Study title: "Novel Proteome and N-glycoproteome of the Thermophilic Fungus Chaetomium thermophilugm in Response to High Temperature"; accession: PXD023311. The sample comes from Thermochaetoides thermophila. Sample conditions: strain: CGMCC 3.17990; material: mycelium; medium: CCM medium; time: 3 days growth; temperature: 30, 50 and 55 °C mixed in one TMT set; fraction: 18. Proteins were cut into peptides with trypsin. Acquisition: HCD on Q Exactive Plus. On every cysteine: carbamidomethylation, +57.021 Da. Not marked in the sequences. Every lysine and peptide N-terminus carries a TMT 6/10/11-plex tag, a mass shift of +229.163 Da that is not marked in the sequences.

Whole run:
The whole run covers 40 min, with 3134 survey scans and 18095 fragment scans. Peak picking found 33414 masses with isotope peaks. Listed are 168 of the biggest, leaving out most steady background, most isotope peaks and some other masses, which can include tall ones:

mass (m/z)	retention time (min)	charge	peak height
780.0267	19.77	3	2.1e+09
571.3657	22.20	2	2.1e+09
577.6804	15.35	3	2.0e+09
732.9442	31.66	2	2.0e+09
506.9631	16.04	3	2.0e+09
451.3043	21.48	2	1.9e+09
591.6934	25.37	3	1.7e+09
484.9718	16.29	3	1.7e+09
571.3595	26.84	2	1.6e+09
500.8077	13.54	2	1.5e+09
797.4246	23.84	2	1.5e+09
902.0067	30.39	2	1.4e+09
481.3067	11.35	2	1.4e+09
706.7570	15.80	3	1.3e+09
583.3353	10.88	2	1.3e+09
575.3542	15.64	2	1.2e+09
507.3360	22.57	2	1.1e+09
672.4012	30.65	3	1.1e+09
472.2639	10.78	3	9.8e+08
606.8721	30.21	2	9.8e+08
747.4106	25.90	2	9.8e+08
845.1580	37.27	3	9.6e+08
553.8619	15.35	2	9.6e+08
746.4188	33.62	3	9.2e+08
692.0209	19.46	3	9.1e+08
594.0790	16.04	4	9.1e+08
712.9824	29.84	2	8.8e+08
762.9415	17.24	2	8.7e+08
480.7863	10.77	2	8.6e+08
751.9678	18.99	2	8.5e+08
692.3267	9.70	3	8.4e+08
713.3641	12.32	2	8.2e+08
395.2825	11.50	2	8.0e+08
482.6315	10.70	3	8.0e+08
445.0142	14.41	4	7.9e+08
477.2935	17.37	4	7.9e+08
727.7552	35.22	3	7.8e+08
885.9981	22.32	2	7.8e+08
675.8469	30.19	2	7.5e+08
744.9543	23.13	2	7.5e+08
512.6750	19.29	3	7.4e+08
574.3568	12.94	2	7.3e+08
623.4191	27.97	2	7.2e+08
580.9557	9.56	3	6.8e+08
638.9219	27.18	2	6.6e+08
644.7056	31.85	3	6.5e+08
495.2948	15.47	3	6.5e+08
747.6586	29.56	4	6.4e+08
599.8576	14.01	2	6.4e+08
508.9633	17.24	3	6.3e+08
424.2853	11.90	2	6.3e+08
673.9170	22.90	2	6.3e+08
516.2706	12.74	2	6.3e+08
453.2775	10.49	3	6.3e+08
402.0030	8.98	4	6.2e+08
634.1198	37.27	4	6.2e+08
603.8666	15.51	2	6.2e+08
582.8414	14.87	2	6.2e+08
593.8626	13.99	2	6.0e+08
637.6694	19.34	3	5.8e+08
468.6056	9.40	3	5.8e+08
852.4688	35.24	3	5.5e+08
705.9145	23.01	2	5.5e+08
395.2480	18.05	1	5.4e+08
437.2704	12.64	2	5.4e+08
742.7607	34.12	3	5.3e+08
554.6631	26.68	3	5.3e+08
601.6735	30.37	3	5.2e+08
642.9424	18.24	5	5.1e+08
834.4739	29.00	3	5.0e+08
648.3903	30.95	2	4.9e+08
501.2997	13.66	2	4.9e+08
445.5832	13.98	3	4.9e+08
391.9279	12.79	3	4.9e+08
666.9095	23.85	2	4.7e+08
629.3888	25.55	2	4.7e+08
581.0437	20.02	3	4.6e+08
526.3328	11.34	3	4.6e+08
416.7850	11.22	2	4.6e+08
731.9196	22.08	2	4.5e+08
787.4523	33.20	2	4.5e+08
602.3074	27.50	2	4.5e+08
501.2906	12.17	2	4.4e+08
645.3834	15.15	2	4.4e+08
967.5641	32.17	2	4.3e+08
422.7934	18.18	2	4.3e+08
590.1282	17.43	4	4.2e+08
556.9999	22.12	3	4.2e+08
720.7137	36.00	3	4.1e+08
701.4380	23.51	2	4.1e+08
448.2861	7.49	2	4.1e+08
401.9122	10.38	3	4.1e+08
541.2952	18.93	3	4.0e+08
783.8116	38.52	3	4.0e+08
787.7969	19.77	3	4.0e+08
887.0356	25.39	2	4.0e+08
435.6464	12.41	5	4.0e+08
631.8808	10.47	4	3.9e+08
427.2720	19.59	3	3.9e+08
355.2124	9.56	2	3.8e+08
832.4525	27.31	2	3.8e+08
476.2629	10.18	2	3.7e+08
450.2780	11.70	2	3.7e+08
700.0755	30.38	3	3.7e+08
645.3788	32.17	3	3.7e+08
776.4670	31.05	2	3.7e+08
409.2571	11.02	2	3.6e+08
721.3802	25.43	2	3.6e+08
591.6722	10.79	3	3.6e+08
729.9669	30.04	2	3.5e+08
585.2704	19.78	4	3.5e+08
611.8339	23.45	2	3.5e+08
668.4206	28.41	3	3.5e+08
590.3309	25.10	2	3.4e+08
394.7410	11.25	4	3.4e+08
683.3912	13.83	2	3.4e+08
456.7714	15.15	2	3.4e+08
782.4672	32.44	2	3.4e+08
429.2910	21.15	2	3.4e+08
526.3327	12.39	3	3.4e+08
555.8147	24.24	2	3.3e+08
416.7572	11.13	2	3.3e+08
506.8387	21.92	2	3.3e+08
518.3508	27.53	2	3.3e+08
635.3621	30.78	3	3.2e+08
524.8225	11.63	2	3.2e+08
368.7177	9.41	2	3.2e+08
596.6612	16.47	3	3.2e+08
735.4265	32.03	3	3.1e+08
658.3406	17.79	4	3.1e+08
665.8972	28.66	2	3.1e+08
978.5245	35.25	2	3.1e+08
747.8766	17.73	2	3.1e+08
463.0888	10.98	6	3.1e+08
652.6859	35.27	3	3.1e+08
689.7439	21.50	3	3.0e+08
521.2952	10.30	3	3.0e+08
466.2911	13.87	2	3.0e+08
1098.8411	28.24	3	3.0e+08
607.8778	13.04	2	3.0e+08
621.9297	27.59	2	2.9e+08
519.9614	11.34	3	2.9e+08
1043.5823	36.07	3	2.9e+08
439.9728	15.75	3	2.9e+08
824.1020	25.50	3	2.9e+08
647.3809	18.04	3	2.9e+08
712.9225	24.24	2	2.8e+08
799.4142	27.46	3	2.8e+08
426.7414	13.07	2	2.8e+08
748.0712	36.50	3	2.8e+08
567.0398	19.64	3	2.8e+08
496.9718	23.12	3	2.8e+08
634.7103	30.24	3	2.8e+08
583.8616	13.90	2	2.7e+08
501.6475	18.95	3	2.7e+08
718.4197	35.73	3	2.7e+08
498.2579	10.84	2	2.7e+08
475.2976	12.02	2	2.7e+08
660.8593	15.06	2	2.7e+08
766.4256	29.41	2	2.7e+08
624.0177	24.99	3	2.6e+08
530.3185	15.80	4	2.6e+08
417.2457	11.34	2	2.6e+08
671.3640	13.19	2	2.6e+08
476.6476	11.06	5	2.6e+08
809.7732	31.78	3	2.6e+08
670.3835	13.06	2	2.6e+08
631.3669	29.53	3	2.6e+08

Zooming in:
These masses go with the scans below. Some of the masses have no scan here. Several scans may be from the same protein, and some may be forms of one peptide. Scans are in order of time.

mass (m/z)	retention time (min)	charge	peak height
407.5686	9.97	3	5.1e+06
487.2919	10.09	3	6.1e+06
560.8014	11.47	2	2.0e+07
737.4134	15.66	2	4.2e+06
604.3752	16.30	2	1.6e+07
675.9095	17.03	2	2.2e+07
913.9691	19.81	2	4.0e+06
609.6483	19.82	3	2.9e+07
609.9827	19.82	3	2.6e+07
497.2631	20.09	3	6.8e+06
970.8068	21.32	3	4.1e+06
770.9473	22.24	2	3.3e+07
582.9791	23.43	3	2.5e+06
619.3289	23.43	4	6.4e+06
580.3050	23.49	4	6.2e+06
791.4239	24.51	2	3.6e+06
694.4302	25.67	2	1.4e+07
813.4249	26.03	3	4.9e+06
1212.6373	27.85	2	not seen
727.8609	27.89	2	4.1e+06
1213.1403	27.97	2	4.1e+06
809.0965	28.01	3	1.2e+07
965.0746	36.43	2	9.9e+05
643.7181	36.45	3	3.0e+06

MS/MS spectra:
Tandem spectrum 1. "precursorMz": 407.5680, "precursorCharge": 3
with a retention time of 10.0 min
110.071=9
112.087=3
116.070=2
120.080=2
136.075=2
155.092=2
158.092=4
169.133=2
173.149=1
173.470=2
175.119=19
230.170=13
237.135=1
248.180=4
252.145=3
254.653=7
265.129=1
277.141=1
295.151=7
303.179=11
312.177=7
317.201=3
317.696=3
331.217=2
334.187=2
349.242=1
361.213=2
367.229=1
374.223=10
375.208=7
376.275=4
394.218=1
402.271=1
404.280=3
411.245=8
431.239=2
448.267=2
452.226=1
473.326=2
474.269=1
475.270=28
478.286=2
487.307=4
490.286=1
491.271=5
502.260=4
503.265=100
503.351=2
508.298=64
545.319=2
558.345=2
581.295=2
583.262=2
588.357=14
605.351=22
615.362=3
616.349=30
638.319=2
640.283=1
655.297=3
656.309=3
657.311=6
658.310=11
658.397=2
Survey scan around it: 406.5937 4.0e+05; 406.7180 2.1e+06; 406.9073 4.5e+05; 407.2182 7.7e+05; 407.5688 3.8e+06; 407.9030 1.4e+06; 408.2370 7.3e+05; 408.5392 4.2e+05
What each peak is:
175.119,y1
312.177,y2
411.245,y3
508.298,y4
254.653,y4²⁺
605.351,y5
303.179,y5²⁺
317.201,b1
374.223,b2
503.265,b3
616.349,b4
158.092,y1-NH3
295.151,y2-NH3
394.218,y3-NH3
490.286,y4-H2O
491.271,y4-NH3
475.270,a3
588.357,a4
237.135,int. VH
334.187,int. PVH
431.239,int. PPVH
110.071,H immonium
112.087,R-NH3 immonium
230.170,cleaved tag
Assignment: SGELPPVHR, very high, 99%

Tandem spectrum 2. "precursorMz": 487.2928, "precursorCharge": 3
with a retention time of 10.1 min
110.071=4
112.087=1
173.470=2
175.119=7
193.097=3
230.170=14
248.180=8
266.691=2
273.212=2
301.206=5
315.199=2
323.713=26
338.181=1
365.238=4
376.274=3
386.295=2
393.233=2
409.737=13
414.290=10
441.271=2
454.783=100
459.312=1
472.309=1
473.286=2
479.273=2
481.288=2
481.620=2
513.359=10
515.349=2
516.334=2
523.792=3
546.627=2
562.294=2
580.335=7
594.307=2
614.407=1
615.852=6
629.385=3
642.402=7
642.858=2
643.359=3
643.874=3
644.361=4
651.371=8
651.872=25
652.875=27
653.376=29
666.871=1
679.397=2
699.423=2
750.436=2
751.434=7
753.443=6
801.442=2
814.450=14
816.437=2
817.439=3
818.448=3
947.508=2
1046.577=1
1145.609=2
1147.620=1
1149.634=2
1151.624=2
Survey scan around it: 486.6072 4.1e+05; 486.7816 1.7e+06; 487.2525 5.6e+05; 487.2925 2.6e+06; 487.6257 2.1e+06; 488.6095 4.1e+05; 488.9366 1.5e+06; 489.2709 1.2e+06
What each peak is:
175.119,y1
266.691,y2²⁺
323.713,y3²⁺
409.737,y5²⁺
947.508,y6
1046.577,y7
523.792,y7²⁺
580.335,y8²⁺
301.206,b1
414.290,b2
513.359,b3
642.402,b4
699.423,b5
814.450,b6
515.349,y2-NH3
315.199,y3-NH3²⁺
801.442,y5-NH3
273.212,a1
386.295,a2
614.407,a4
481.288,prec-H2O³⁺
481.620,prec-NH3³⁺
112.087,R-NH3 immonium
230.170,cleaved tag
Assignment: AIVEGDNKR, very high, 99%

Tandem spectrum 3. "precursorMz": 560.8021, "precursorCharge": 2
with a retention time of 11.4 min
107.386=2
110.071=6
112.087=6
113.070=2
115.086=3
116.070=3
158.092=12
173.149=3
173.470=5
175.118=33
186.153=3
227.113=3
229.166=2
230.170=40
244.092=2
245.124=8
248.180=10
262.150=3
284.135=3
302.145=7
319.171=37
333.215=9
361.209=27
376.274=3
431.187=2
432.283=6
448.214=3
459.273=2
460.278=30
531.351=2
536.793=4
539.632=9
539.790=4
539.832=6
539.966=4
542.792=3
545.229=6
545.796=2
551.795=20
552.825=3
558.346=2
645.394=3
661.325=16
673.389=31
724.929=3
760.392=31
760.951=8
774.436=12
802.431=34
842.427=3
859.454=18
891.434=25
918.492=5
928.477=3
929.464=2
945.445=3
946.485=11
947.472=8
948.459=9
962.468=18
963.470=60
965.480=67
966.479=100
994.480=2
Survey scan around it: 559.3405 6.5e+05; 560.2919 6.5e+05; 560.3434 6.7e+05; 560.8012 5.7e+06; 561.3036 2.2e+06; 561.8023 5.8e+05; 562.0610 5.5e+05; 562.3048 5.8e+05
What each peak is:
175.118,y1
262.150,y2
319.171,y3
448.214,y4
661.325,y6
760.392,y7
361.209,b1
460.278,b2
673.389,b4
802.431,b5
859.454,b6
946.485,b7
158.092,y1-NH3
245.124,y2-NH3
302.145,y3-NH3
431.187,y4-NH3
545.229,y5-NH3
842.427,b6-NH3
928.477,b7-H2O
929.464,b7-NH3
333.215,a1
432.283,a2
531.351,a3
645.394,a4
774.436,a5
918.492,a7
551.795,prec-H2O²⁺
244.092,int. NE
112.087,R-NH3 immonium
230.170,cleaved tag
Assignment: MVVNEGSR, very high, 99%

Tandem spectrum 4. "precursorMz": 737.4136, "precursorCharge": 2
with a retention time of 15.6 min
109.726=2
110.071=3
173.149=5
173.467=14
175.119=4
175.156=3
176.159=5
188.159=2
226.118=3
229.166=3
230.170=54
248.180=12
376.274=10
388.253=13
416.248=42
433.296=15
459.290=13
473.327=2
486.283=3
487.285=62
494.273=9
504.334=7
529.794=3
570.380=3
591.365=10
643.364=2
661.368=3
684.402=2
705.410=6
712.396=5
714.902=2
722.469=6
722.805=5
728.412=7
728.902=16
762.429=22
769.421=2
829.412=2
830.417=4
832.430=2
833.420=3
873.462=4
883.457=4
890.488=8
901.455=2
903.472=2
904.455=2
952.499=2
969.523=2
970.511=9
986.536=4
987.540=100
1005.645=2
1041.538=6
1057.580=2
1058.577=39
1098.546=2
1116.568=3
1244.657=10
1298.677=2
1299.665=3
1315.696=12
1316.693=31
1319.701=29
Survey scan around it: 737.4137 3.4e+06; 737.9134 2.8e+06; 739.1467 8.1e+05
What each peak is:
376.274,y1
433.296,y2
504.334,y3
591.365,y4
705.410,y5
762.429,y6
890.488,y7
987.540,y8
494.273,y8²⁺
1058.577,y9
529.794,y9²⁺
416.248,b1
487.285,b2
712.396,b4
769.421,b5
883.457,b6
1041.538,b8
1098.546,b9
873.462,y7-NH3
969.523,y8-H2O
388.253,a1
459.290,a2
684.402,a4
728.412,prec-H2O²⁺
728.902,prec-NH3²⁺
226.118,int. PQ
230.170,cleaved tag
Assignment: WAPQGNSAGK, very high, 99%

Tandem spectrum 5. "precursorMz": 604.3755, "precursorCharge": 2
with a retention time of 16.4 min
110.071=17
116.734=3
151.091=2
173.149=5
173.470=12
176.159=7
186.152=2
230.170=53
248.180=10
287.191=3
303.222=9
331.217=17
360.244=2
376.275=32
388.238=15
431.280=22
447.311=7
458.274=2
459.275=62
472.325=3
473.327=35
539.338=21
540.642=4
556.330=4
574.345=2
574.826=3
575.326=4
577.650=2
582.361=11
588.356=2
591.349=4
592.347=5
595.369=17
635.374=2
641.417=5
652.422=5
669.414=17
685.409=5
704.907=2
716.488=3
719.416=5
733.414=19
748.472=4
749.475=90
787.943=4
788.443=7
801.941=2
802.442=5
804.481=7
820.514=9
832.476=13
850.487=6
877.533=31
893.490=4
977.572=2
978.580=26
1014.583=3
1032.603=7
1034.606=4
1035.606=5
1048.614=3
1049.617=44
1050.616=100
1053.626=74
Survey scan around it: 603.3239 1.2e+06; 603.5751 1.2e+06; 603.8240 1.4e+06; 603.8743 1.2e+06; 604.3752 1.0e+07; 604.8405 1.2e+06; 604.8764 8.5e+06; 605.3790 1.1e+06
What each peak is:
376.275,y1
539.338,y2
652.422,y3
749.475,y4
820.514,y5
877.533,y6
331.217,b1
388.238,b2
459.275,b3
556.330,b4
669.414,b5
832.476,b6
303.222,a1
360.244,a2
431.280,a3
641.417,a5
804.481,a6
595.369,prec-H2O²⁺
230.170,cleaved tag
Assignment: TGAPLYK, very high, 99%

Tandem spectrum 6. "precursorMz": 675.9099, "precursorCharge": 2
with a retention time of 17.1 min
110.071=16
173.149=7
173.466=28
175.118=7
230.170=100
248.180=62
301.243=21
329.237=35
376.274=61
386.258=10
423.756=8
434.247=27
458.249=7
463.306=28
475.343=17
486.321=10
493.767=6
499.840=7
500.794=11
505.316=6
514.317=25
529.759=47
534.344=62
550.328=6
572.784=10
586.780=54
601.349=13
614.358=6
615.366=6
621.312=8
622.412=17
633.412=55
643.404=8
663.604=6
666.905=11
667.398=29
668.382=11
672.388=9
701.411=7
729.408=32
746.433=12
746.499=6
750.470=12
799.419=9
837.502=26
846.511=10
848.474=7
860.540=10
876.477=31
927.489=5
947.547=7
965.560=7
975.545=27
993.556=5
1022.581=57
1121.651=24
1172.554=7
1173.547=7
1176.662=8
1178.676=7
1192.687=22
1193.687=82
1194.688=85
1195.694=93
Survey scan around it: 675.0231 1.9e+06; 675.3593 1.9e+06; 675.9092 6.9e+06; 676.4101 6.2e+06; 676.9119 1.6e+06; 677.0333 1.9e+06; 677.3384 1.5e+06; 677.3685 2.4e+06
What each peak is:
376.274,y1
475.343,y2
622.412,y3
750.470,y4
837.502,y5
965.560,y6
1022.581,y7
329.237,b1
386.258,b2
514.317,b3
601.349,b4
729.408,b5
876.477,b6
975.545,b7
947.547,y6-H2O
301.243,a1
486.321,a3
701.411,a5
666.905,prec-H2O²⁺
667.398,prec-NH3²⁺
230.170,cleaved tag
Assignment: VGQSQFVK, very high, 99%

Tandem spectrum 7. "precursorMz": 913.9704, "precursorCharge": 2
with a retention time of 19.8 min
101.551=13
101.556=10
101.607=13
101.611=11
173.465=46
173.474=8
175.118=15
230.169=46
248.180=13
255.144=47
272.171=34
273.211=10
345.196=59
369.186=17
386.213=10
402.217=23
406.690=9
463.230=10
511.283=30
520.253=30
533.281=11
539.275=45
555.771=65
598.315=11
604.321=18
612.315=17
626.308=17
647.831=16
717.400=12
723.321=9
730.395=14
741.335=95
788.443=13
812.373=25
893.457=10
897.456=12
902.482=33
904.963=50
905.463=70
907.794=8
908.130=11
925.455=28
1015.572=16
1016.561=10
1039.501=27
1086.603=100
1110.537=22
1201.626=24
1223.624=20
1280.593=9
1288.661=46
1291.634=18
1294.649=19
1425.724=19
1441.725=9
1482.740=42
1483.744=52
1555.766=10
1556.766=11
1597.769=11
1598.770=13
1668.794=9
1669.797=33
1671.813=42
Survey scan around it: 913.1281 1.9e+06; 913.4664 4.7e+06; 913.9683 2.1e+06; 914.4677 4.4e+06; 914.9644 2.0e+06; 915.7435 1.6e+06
What each peak is:
175.118,y1
272.171,y2
386.213,y3
533.281,y4
604.321,y5
717.400,y6
788.443,y7
902.482,y8
1015.572,y9
1086.603,y10
1201.626,y11
1288.661,y12
1425.724,y13
1482.740,y14
345.196,b1
402.217,b2
539.275,b3
626.308,b4
741.335,b5
812.373,b6
925.455,b7
463.230,b7²⁺
1039.501,b8
520.253,b8²⁺
1110.537,b9
555.771,b9²⁺
1223.624,b10
612.315,b10²⁺
1294.649,b11
647.831,b11²⁺
1441.725,b12
1555.766,b13
255.144,y2-NH3
369.186,y3-NH3
723.321,b5-H2O
511.283,a3
598.315,a4
897.456,a7
904.963,prec-H2O²⁺
905.463,prec-NH3²⁺
230.169,cleaved tag
1483.744,y14 M+1
1556.766,b13 M+1
Assignment: DGHSDAINALAFNPR, very high, 99%

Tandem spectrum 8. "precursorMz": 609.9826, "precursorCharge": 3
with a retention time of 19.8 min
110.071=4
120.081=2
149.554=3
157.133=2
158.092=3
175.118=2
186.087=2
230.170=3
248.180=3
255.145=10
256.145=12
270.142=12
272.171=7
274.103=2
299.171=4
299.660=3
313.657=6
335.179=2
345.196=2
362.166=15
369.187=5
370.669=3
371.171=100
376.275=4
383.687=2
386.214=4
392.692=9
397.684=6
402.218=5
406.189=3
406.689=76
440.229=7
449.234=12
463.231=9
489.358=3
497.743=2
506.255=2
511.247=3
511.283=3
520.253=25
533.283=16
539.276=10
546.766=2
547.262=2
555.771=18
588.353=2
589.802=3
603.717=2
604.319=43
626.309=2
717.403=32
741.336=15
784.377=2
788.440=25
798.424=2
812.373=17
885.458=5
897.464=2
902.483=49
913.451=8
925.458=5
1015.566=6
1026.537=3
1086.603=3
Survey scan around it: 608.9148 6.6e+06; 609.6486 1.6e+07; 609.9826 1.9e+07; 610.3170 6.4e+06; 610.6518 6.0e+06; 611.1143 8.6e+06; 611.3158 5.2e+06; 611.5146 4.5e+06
What each peak is:
175.118,y1
272.171,y2
386.214,y3
533.283,y4
604.319,y5
717.403,y6
788.440,y7
902.483,y8
1015.566,y9
1086.603,y10
345.196,b1
402.218,b2
539.276,b3
270.142,b3²⁺
626.309,b4
313.657,b4²⁺
741.336,b5
371.171,b5²⁺
812.373,b6
406.689,b6²⁺
925.458,b7
463.231,b7²⁺
520.253,b8²⁺
555.771,b9²⁺
158.092,y1-NH3
255.145,y2-NH3
369.187,y3-NH3
885.458,y8-NH3
362.166,b5-H2O²⁺
397.684,b6-H2O²⁺
511.247,b8-H2O²⁺
546.766,b9-H2O²⁺
547.262,b9-NH3²⁺
511.283,a3
784.377,a6
897.464,a7
186.087,int. NA
274.103,int. SDA
299.171,int. AIN
110.071,H immonium
120.081,F immonium
230.170,cleaved tag
Assignment: DGHSDAINALAFNPR isolated at M+1, very high, 99%

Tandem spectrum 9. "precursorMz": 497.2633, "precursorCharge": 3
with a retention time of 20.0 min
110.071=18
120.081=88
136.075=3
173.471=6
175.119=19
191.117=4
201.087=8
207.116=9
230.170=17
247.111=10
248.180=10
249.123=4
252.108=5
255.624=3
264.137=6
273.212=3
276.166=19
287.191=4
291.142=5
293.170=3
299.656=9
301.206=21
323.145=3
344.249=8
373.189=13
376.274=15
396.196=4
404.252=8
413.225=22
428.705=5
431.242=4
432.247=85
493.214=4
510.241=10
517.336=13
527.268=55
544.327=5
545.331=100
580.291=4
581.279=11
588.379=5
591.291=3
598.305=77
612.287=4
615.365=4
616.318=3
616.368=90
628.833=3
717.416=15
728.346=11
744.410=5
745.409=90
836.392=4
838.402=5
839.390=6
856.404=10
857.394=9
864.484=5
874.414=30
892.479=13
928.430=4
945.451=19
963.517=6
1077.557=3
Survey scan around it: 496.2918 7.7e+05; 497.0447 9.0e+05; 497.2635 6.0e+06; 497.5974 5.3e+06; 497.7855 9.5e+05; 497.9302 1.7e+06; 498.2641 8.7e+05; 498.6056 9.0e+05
What each peak is:
175.119,y1
276.166,y2
413.225,y3
207.116,y3²⁺
527.268,y4
264.137,y4²⁺
598.305,y5
299.656,y5²⁺
373.189,y6²⁺
874.414,y7
945.451,y8
301.206,b1
432.247,b2
545.331,b3
616.368,b4
745.409,b5
892.479,b6
963.517,b7
1077.557,b8
396.196,y3-NH3
510.241,y4-NH3
255.624,y4-NH3²⁺
580.291,y5-H2O
581.279,y5-NH3
291.142,y5-NH3²⁺
728.346,y6-NH3
856.404,y7-H2O
857.394,y7-NH3
428.705,y7-H2O²⁺
928.430,y8-NH3
273.212,a1
404.252,a2
517.336,a3
717.416,a5
864.484,a6
201.087,int. AE
252.108,int. NH
323.145,int. ANH
110.071,H immonium
120.081,F immonium
230.170,cleaved tag
Assignment: AMIAEFANHTR, very high, 99%

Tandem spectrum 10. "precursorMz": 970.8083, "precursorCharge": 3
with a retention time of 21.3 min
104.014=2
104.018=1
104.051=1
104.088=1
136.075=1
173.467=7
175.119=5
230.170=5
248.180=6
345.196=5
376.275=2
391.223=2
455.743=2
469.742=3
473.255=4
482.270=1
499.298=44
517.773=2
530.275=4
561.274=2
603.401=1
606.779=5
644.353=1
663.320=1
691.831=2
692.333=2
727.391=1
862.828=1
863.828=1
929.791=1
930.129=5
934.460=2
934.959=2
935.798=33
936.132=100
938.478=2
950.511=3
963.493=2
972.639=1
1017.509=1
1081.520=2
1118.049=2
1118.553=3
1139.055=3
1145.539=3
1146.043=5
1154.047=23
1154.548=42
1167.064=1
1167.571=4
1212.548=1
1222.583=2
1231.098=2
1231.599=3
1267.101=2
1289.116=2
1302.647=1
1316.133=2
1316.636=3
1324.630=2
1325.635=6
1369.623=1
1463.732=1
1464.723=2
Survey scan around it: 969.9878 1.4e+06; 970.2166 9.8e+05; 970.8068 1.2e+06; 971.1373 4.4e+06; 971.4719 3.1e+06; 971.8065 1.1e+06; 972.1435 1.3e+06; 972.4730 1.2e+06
What each peak is: none
Assignment: no confident match

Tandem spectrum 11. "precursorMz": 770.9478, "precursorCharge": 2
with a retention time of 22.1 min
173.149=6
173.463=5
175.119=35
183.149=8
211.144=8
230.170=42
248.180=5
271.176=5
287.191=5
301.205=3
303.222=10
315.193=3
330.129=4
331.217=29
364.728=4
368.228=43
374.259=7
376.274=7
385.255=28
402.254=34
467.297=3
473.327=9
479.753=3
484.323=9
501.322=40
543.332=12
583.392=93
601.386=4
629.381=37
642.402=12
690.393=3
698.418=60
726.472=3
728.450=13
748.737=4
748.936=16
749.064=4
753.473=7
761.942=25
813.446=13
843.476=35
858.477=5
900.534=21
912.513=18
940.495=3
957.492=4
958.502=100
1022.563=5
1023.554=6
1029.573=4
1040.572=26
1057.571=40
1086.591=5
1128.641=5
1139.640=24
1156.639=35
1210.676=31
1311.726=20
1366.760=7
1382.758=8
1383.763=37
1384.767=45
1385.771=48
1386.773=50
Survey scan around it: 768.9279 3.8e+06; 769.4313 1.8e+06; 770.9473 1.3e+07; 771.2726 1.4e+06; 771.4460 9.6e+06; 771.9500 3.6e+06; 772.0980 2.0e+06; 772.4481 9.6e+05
What each peak is:
175.119,y1
385.255,y3
484.323,y4
583.392,y5
698.418,y6
813.446,y7
912.513,y8
1040.572,y9
1139.640,y10
1210.676,y11
331.217,b1
402.254,b2
501.322,b3
629.381,b4
728.450,b5
843.476,b6
958.502,b7
1057.571,b8
1156.639,b9
271.176,y2-NH3
368.228,y3-NH3
467.297,y4-NH3
1022.563,y9-H2O
1023.554,y9-NH3
940.495,b7-H2O
303.222,a1
374.259,a2
473.327,a3
601.386,a4
1029.573,a8
761.942,prec-H2O²⁺
183.149,int. PI-CO
211.144,int. PI
330.129,int. VDD
230.170,cleaved tag
Assignment: TAVQVDDVVPIR, very high, 99%
Likely also present: ALEVPIGQEK/2 at m/z 771.47, with y1 376.274, b3 543.332, b4 642.402, y4 690.393, y6 900.534, y8 1128.641

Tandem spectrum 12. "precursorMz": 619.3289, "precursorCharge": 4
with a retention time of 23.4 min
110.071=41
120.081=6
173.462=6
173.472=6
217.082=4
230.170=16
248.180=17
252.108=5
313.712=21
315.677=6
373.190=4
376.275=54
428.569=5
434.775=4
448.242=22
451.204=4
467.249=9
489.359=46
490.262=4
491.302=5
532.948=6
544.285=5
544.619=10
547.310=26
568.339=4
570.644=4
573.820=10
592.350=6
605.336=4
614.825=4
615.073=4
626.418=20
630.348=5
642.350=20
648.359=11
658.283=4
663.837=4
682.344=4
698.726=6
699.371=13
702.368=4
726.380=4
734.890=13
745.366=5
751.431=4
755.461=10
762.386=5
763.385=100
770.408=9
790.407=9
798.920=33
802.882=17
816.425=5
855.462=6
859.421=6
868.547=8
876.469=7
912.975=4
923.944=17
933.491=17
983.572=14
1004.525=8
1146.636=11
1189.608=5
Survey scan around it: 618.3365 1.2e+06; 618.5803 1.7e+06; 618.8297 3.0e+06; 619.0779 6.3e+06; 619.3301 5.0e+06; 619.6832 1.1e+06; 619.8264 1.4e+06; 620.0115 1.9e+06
What each peak is:
376.275,y1
489.359,y2
626.418,y3
313.712,y3²⁺
755.461,y4
868.547,y5
434.775,y5²⁺
983.572,y6
1146.636,y7
573.820,y7²⁺
642.350,y8²⁺
428.569,y8³⁺
699.371,y9²⁺
734.890,y10²⁺
490.262,y10³⁺
770.408,y11²⁺
798.920,y12²⁺
532.948,y12³⁺
855.462,y13²⁺
570.644,y13³⁺
912.975,y14²⁺
448.242,b2
547.310,b3
648.359,b4
763.385,b5
876.469,b6
933.491,b7
1004.525,b8
1189.608,b10
663.837,b11²⁺
745.366,b12²⁺
802.882,b13²⁺
859.421,b14²⁺
923.944,b15²⁺
726.380,y10-NH3²⁺
790.407,y12-NH3²⁺
630.348,b4-H2O
217.082,int. TD
252.108,int. NH
110.071,H immonium
230.170,cleaved tag
Assignment: SMVTDLGAANHYDLEHLK isolated at M+2, very high, 99%

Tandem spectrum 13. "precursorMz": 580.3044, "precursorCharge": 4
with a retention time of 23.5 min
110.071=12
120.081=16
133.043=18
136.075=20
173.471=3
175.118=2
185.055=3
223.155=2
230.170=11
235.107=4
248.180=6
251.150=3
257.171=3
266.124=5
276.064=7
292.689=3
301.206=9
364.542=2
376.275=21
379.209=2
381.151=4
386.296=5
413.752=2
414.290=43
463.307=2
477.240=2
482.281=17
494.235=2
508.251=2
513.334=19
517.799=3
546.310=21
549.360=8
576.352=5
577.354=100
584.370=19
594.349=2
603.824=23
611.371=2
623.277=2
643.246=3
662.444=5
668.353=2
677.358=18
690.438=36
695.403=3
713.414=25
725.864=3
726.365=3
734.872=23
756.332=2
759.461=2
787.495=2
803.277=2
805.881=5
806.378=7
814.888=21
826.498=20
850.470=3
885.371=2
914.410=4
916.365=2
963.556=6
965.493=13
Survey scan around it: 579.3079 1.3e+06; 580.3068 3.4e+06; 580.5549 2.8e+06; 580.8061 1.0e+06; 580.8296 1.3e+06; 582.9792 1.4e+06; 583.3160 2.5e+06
What each peak is:
376.275,y1
513.334,y2
257.171,y2²⁺
584.370,y3
292.689,y3²⁺
713.414,y4
826.498,y5
413.752,y5²⁺
963.556,y6
482.281,y6²⁺
517.799,y7²⁺
546.310,y8²⁺
364.542,y8³⁺
603.824,y9²⁺
677.358,y10²⁺
734.872,y11²⁺
814.888,y12²⁺
301.206,b1
414.290,b2
577.354,b3
690.438,b4
850.470,b5
965.493,b6
695.403,y4-H2O
668.353,y10-H2O²⁺
725.864,y11-H2O²⁺
726.365,y11-NH3²⁺
805.881,y12-H2O²⁺
806.378,y12-NH3²⁺
386.296,a2
549.360,a3
662.444,a4
223.155,int. HL-CO
251.150,int. HL
266.124,int. GAH
276.064,int. CD
379.209,int. GAHL
381.151,int. DGAH
110.071,H immonium
120.081,F immonium
133.043,C(cam) immonium
136.075,Y immonium
230.170,cleaved tag
Assignment: AIYICDFDGAHLEAHK, very high, 99%

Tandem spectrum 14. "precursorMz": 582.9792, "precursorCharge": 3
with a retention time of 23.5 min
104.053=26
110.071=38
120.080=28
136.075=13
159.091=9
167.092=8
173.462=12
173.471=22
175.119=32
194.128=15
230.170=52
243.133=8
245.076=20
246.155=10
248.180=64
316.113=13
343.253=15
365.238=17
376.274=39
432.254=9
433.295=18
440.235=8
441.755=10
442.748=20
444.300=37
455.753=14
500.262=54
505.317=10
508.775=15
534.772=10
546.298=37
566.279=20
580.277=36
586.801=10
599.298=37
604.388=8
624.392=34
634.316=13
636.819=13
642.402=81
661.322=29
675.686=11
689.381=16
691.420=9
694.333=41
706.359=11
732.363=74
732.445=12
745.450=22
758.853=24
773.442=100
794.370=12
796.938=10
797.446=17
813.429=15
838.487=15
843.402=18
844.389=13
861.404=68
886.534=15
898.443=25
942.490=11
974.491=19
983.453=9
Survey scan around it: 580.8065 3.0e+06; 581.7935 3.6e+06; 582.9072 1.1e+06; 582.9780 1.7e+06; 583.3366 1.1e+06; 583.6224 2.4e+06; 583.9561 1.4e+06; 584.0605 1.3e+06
What each peak is:
175.119,y1
246.155,y2
432.254,y4
546.298,y5
661.322,y6
732.363,y7
861.404,y8
974.491,y9
343.253,b1
444.300,b2
642.402,b4
773.442,b5
694.333,y13-NH3²⁺
624.392,b4-H2O
745.450,a5
243.133,int. LE
316.113,int. EAD
104.053,M immonium
230.170,cleaved tag
Assignment: LTPTMLEADNSVAR, very high, 99%

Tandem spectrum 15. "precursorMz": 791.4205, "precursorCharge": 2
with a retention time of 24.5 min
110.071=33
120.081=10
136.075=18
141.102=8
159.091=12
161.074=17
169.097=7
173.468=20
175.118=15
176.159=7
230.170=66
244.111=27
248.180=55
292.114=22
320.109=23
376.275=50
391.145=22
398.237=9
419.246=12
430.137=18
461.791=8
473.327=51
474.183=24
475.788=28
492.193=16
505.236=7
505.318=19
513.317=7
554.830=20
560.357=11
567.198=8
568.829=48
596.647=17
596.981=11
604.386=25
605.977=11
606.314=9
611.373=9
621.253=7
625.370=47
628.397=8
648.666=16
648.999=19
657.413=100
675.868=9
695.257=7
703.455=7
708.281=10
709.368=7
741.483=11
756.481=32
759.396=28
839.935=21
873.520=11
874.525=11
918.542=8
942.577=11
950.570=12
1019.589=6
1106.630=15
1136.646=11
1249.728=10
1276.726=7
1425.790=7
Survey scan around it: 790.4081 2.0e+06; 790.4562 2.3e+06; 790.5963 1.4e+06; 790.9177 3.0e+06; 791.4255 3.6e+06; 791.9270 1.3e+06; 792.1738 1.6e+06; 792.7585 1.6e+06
What each peak is: none
Assignment: not identified

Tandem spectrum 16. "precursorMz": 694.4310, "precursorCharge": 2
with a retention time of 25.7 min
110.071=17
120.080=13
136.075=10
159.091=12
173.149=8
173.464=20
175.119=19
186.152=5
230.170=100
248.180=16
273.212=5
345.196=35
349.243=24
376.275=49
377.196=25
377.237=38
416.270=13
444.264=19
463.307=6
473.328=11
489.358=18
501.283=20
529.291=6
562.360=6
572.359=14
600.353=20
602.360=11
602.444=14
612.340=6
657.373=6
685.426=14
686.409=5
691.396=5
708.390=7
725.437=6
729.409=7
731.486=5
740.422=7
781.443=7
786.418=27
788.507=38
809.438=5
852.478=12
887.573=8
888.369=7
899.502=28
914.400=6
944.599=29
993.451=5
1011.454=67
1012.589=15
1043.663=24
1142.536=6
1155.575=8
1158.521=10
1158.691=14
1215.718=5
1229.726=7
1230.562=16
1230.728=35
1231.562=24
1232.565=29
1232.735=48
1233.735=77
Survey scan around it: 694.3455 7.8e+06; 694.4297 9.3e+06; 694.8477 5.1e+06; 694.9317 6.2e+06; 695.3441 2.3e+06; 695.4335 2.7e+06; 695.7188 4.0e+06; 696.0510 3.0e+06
What each peak is:
376.275,y1
489.358,y2
602.444,y3
731.486,y4
788.507,y5
887.573,y6
944.599,y7
1043.663,y8
345.196,b1
444.264,b2
501.283,b3
600.353,b4
657.373,b5
786.418,b6
899.502,b7
1012.589,b8
416.270,a2
572.359,a4
685.426,prec-H2O²⁺
230.170,cleaved tag
Assignment: DVGVGELLK, very high, 99%

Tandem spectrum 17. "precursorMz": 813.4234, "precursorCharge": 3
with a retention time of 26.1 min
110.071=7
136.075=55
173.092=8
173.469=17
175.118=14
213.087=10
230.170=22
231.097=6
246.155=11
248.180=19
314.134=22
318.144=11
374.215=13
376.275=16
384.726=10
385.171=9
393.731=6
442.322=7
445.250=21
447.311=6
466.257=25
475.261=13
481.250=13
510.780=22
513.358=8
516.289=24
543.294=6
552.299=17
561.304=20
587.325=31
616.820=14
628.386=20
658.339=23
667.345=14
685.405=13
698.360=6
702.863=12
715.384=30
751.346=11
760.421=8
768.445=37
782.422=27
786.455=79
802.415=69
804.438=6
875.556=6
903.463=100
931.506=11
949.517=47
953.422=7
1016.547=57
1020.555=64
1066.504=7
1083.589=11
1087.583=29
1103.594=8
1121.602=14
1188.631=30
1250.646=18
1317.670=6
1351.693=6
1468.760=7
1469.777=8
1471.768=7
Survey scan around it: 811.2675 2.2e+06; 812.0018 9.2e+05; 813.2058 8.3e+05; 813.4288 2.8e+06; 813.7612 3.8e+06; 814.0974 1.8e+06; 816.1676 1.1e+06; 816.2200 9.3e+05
What each peak is:
175.118,y1
246.155,y2
374.215,y3
445.250,y4
516.289,y5
587.325,y6
715.384,y7
802.415,y8
903.463,y9
1016.547,y10
1087.583,y11
1188.631,y12
1317.670,y13
442.322,b2
513.358,b3
628.386,b4
685.405,b5
786.455,b6
949.517,b7
1020.555,b8
1121.602,b9
1250.646,b10
1351.693,b11
698.360,y7-NH3
768.445,b6-H2O
931.506,b7-H2O
1103.594,b9-H2O
173.092,int. AT
213.087,int. TE-H2O
231.097,int. TE
136.075,Y immonium
230.170,cleaved tag
Assignment: VLADGTYATETALTSQAAAQAR, very high, 99%

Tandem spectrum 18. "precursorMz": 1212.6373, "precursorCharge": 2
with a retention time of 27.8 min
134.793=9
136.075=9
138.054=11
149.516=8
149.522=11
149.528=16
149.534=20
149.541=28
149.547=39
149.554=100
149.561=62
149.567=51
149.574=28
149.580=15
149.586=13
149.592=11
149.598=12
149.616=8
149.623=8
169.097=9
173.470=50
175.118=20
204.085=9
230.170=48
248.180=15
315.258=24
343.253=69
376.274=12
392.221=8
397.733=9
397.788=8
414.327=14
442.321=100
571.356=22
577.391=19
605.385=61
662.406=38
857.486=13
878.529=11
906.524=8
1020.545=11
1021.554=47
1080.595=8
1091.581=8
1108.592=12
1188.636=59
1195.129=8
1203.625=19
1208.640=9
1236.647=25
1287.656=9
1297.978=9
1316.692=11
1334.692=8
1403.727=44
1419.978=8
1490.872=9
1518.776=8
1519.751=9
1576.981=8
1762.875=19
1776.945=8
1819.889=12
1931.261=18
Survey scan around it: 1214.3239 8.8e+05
What each peak is:
175.118,y1
571.356,y5
857.486,y8
1020.545,y9
1091.581,y10
1188.636,y11
1316.692,y12
1403.727,y13
1762.875,y16
1819.889,y17
343.253,b1
442.321,b2
605.385,b3
662.406,b4
906.524,b6
1021.554,b7
1108.592,b8
1236.647,b9
315.258,a1
414.327,a2
577.391,a3
878.529,a6
1080.595,a8
1203.625,prec-H2O²⁺
169.097,int. PA
136.075,Y immonium
230.170,cleaved tag
Assignment: LVYGPFDSQPAYASQPVTVR, very high, 99%

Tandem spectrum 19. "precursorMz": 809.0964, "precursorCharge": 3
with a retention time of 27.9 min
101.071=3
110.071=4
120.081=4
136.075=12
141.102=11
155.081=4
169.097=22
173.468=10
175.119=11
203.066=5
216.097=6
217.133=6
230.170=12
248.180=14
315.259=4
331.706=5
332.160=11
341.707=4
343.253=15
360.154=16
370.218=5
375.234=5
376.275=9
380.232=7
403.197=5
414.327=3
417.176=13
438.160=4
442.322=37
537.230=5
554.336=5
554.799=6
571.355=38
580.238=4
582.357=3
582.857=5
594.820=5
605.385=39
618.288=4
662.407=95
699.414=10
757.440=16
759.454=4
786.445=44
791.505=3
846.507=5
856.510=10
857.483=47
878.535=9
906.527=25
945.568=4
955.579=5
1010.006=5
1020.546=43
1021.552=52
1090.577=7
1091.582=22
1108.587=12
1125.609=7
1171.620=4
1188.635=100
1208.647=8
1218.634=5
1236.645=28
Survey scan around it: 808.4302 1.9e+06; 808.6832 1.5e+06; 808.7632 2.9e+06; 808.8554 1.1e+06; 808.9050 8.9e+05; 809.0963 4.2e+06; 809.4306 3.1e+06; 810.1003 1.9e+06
What each peak is:
175.119,y1
375.234,y3
571.355,y5
699.414,y6
786.445,y7
857.483,y8
1020.546,y9
1091.582,y10
1188.635,y11
594.820,y11²⁺
343.253,b1
442.322,b2
605.385,b3
662.407,b4
759.454,b5
906.527,b6
1021.552,b7
1108.587,b8
1236.645,b9
1090.577,b8-H2O
1218.634,b9-H2O
315.259,a1
414.327,a2
878.535,a6
1208.647,a9
141.102,int. PA-CO
155.081,int. GP
169.097,int. PA
203.066,int. DS
216.097,int. SQ
332.160,int. PAY
360.154,int. PFD
403.197,int. PAYA
417.176,int. GPFD
618.288,int. PAYASQ
101.071,Q immonium
120.081,F immonium
136.075,Y immonium
230.170,cleaved tag
Assignment: LVYGPFDSQPAYASQPVTVR isolated at M+1, very high, 99%

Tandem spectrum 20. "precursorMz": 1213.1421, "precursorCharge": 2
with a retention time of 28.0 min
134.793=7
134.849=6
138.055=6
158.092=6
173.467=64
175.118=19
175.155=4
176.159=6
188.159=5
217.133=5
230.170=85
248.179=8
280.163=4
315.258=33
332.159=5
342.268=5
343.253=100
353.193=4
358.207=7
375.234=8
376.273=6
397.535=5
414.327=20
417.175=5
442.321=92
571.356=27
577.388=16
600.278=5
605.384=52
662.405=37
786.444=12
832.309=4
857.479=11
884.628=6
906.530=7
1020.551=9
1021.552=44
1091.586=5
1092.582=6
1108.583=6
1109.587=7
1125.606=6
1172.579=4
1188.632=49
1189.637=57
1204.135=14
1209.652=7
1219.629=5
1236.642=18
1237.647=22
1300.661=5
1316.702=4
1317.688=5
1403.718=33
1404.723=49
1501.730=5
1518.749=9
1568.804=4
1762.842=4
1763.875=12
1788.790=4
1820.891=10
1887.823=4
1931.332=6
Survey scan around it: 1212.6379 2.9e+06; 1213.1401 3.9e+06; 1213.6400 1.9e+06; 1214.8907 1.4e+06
What each peak is:
175.118,y1
375.234,y3
571.356,y5
786.444,y7
857.479,y8
1020.551,y9
1091.586,y10
1188.632,y11
1316.702,y12
1403.718,y13
1518.749,y14
343.253,b1
442.321,b2
605.384,b3
662.405,b4
906.530,b6
1021.552,b7
1108.583,b8
1236.642,b9
1404.723,b11
158.092,y1-NH3
358.207,y3-NH3
1501.730,y14-NH3
315.258,a1
414.327,a2
577.388,a3
332.159,int. PAY
417.175,int. GPFD
230.170,cleaved tag
1092.582,y10 M+1
1109.587,b8 M+1
1189.637,y11 M+1
1237.647,b9 M+1
Assignment: LVYGPFDSQPAYASQPVTVR isolated at M+1, very high, 99%

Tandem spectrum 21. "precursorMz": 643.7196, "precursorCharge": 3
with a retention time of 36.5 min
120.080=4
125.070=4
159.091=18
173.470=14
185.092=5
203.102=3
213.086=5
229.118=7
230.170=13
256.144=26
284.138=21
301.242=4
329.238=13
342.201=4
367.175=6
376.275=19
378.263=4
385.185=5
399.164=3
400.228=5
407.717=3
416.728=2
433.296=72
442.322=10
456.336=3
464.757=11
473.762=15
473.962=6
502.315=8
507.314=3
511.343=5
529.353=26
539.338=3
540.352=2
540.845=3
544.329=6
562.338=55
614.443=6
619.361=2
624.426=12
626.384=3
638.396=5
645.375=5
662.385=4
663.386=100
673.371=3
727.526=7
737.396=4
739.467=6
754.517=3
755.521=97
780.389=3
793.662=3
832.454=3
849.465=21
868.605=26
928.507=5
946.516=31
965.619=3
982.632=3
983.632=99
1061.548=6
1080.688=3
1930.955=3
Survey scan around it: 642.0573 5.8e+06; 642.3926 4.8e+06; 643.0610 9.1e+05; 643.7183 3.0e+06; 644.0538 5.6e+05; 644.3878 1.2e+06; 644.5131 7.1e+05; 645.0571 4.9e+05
What each peak is:
376.275,y1
433.296,y2
562.338,y3
663.386,y4
849.465,y5
946.516,y6
473.762,y6²⁺
1061.548,y7
329.238,b1
442.322,b2
529.353,b3
755.521,b5
868.605,b6
983.632,b7
1080.688,b8
544.329,y3-H2O
645.375,y4-H2O
928.507,y6-H2O
464.757,y6-H2O²⁺
511.343,b3-H2O
624.426,b4-H2O
965.619,b7-H2O
301.242,a1
727.526,a5
185.092,int. DP-CO
213.086,int. DP
229.118,int. ID
256.144,int. PW-CO
284.138,int. PW
342.201,int. LID
367.175,int. PWT-H2O
385.185,int. PWT
399.164,int. DPW
159.091,W immonium
230.170,cleaved tag
Assignment: VLSLLIDPWTEGK, very high, 99%

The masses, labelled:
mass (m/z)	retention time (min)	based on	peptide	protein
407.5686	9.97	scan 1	SGELPPVHR	Uncharacterized protein (G0RZ45)
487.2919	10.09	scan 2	AIVEGDNKR	rRNA adenine N(6)-methyltransferase (G0SB69)
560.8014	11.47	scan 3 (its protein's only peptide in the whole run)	MVVNEGSR	Uncharacterized protein (G0SE38) (rests on one peptide)
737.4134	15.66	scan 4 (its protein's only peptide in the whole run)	WAPQGNSAGK	Putative WD repeat protein (G0SAT9) (rests on one peptide)
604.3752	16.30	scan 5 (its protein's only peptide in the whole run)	TGAPLYK	ribose-phosphate diphosphokinase (G0RXY6) (rests on one peptide)
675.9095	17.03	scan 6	VGQSQFVK	Coatomer subunit beta (G0S6G7)
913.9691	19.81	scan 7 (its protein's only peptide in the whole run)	DGHSDAINALAFNPR	Histone-binding protein RBBP4-like N-terminal domain-containing protein (G0S7Q9) (rests on one peptide)
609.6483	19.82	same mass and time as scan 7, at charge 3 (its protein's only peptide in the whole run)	DGHSDAINALAFNPR	Histone-binding protein RBBP4-like N-terminal domain-containing protein (G0S7Q9) (rests on one peptide)
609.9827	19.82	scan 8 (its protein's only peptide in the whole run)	DGHSDAINALAFNPR isolated at M+1	Histone-binding protein RBBP4-like N-terminal domain-containing protein (G0S7Q9) (rests on one peptide)
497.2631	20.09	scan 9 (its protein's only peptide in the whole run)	AMIAEFANHTR	Plasma membrane channel protein (G0S5G1) (rests on one peptide)
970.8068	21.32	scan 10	unassigned	-
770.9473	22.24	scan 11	TAVQVDDVVPIR	Coatomer subunit beta (G0S6G7)
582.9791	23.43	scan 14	LTPTMLEADNSVAR	rRNA adenine N(6)-methyltransferase (G0SB69)
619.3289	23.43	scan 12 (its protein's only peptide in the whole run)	SMVTDLGAANHYDLEHLK isolated at M+2	Adenosine kinase (G0S4P9) (rests on one peptide)
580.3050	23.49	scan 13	AIYICDFDGAHLEAHK	Uncharacterized protein (G0RZ45)
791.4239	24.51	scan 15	unassigned	-
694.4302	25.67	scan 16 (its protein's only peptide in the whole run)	DVGVGELLK	ABC transporter domain-containing protein (G0SFF8) (rests on one peptide)
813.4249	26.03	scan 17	VLADGTYATETALTSQAAAQAR	Coatomer subunit beta (G0S6G7)
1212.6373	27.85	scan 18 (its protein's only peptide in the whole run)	LVYGPFDSQPAYASQPVTVR	Dolichyl-diphosphooligosaccharide--protein glycosyltransferase subunit 1 (G0SCG8) (rests on one peptide)
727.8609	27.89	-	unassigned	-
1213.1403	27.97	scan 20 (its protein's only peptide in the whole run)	LVYGPFDSQPAYASQPVTVR isolated at M+1	Dolichyl-diphosphooligosaccharide--protein glycosyltransferase subunit 1 (G0SCG8) (rests on one peptide)
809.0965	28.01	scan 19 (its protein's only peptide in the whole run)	LVYGPFDSQPAYASQPVTVR isolated at M+1	Dolichyl-diphosphooligosaccharide--protein glycosyltransferase subunit 1 (G0SCG8) (rests on one peptide)
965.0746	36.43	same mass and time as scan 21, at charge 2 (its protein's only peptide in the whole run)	VLSLLIDPWTEGK	Aromatic amino acid aminotransferase-like protein (G0SE20) (rests on one peptide)
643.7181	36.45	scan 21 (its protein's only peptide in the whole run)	VLSLLIDPWTEGK	Aromatic amino acid aminotransferase-like protein (G0SE20) (rests on one peptide)

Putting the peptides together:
- Scans 1 and 13: 2 peptides of Uncharacterized protein (CTHT_0001660, G0RZ45, Chaetomium thermophilum). These scans cover residues 18-26 and 65-80 of its 304 residues.
- Scans 2 and 14: 2 peptides of rRNA adenine N(6)-methyltransferase (CTHT_0049100, G0SB69, Chaetomium thermophilum). These scans cover residues 19-32 and 54-62 of its 613 residues.
- Scans 6, 11 and 17: 3 peptides of Coatomer subunit beta (CTHT_0034860, G0S6G7, Chaetomium thermophilum). These scans cover residues 522-543, 608-615 and 676-687 of its 959 residues.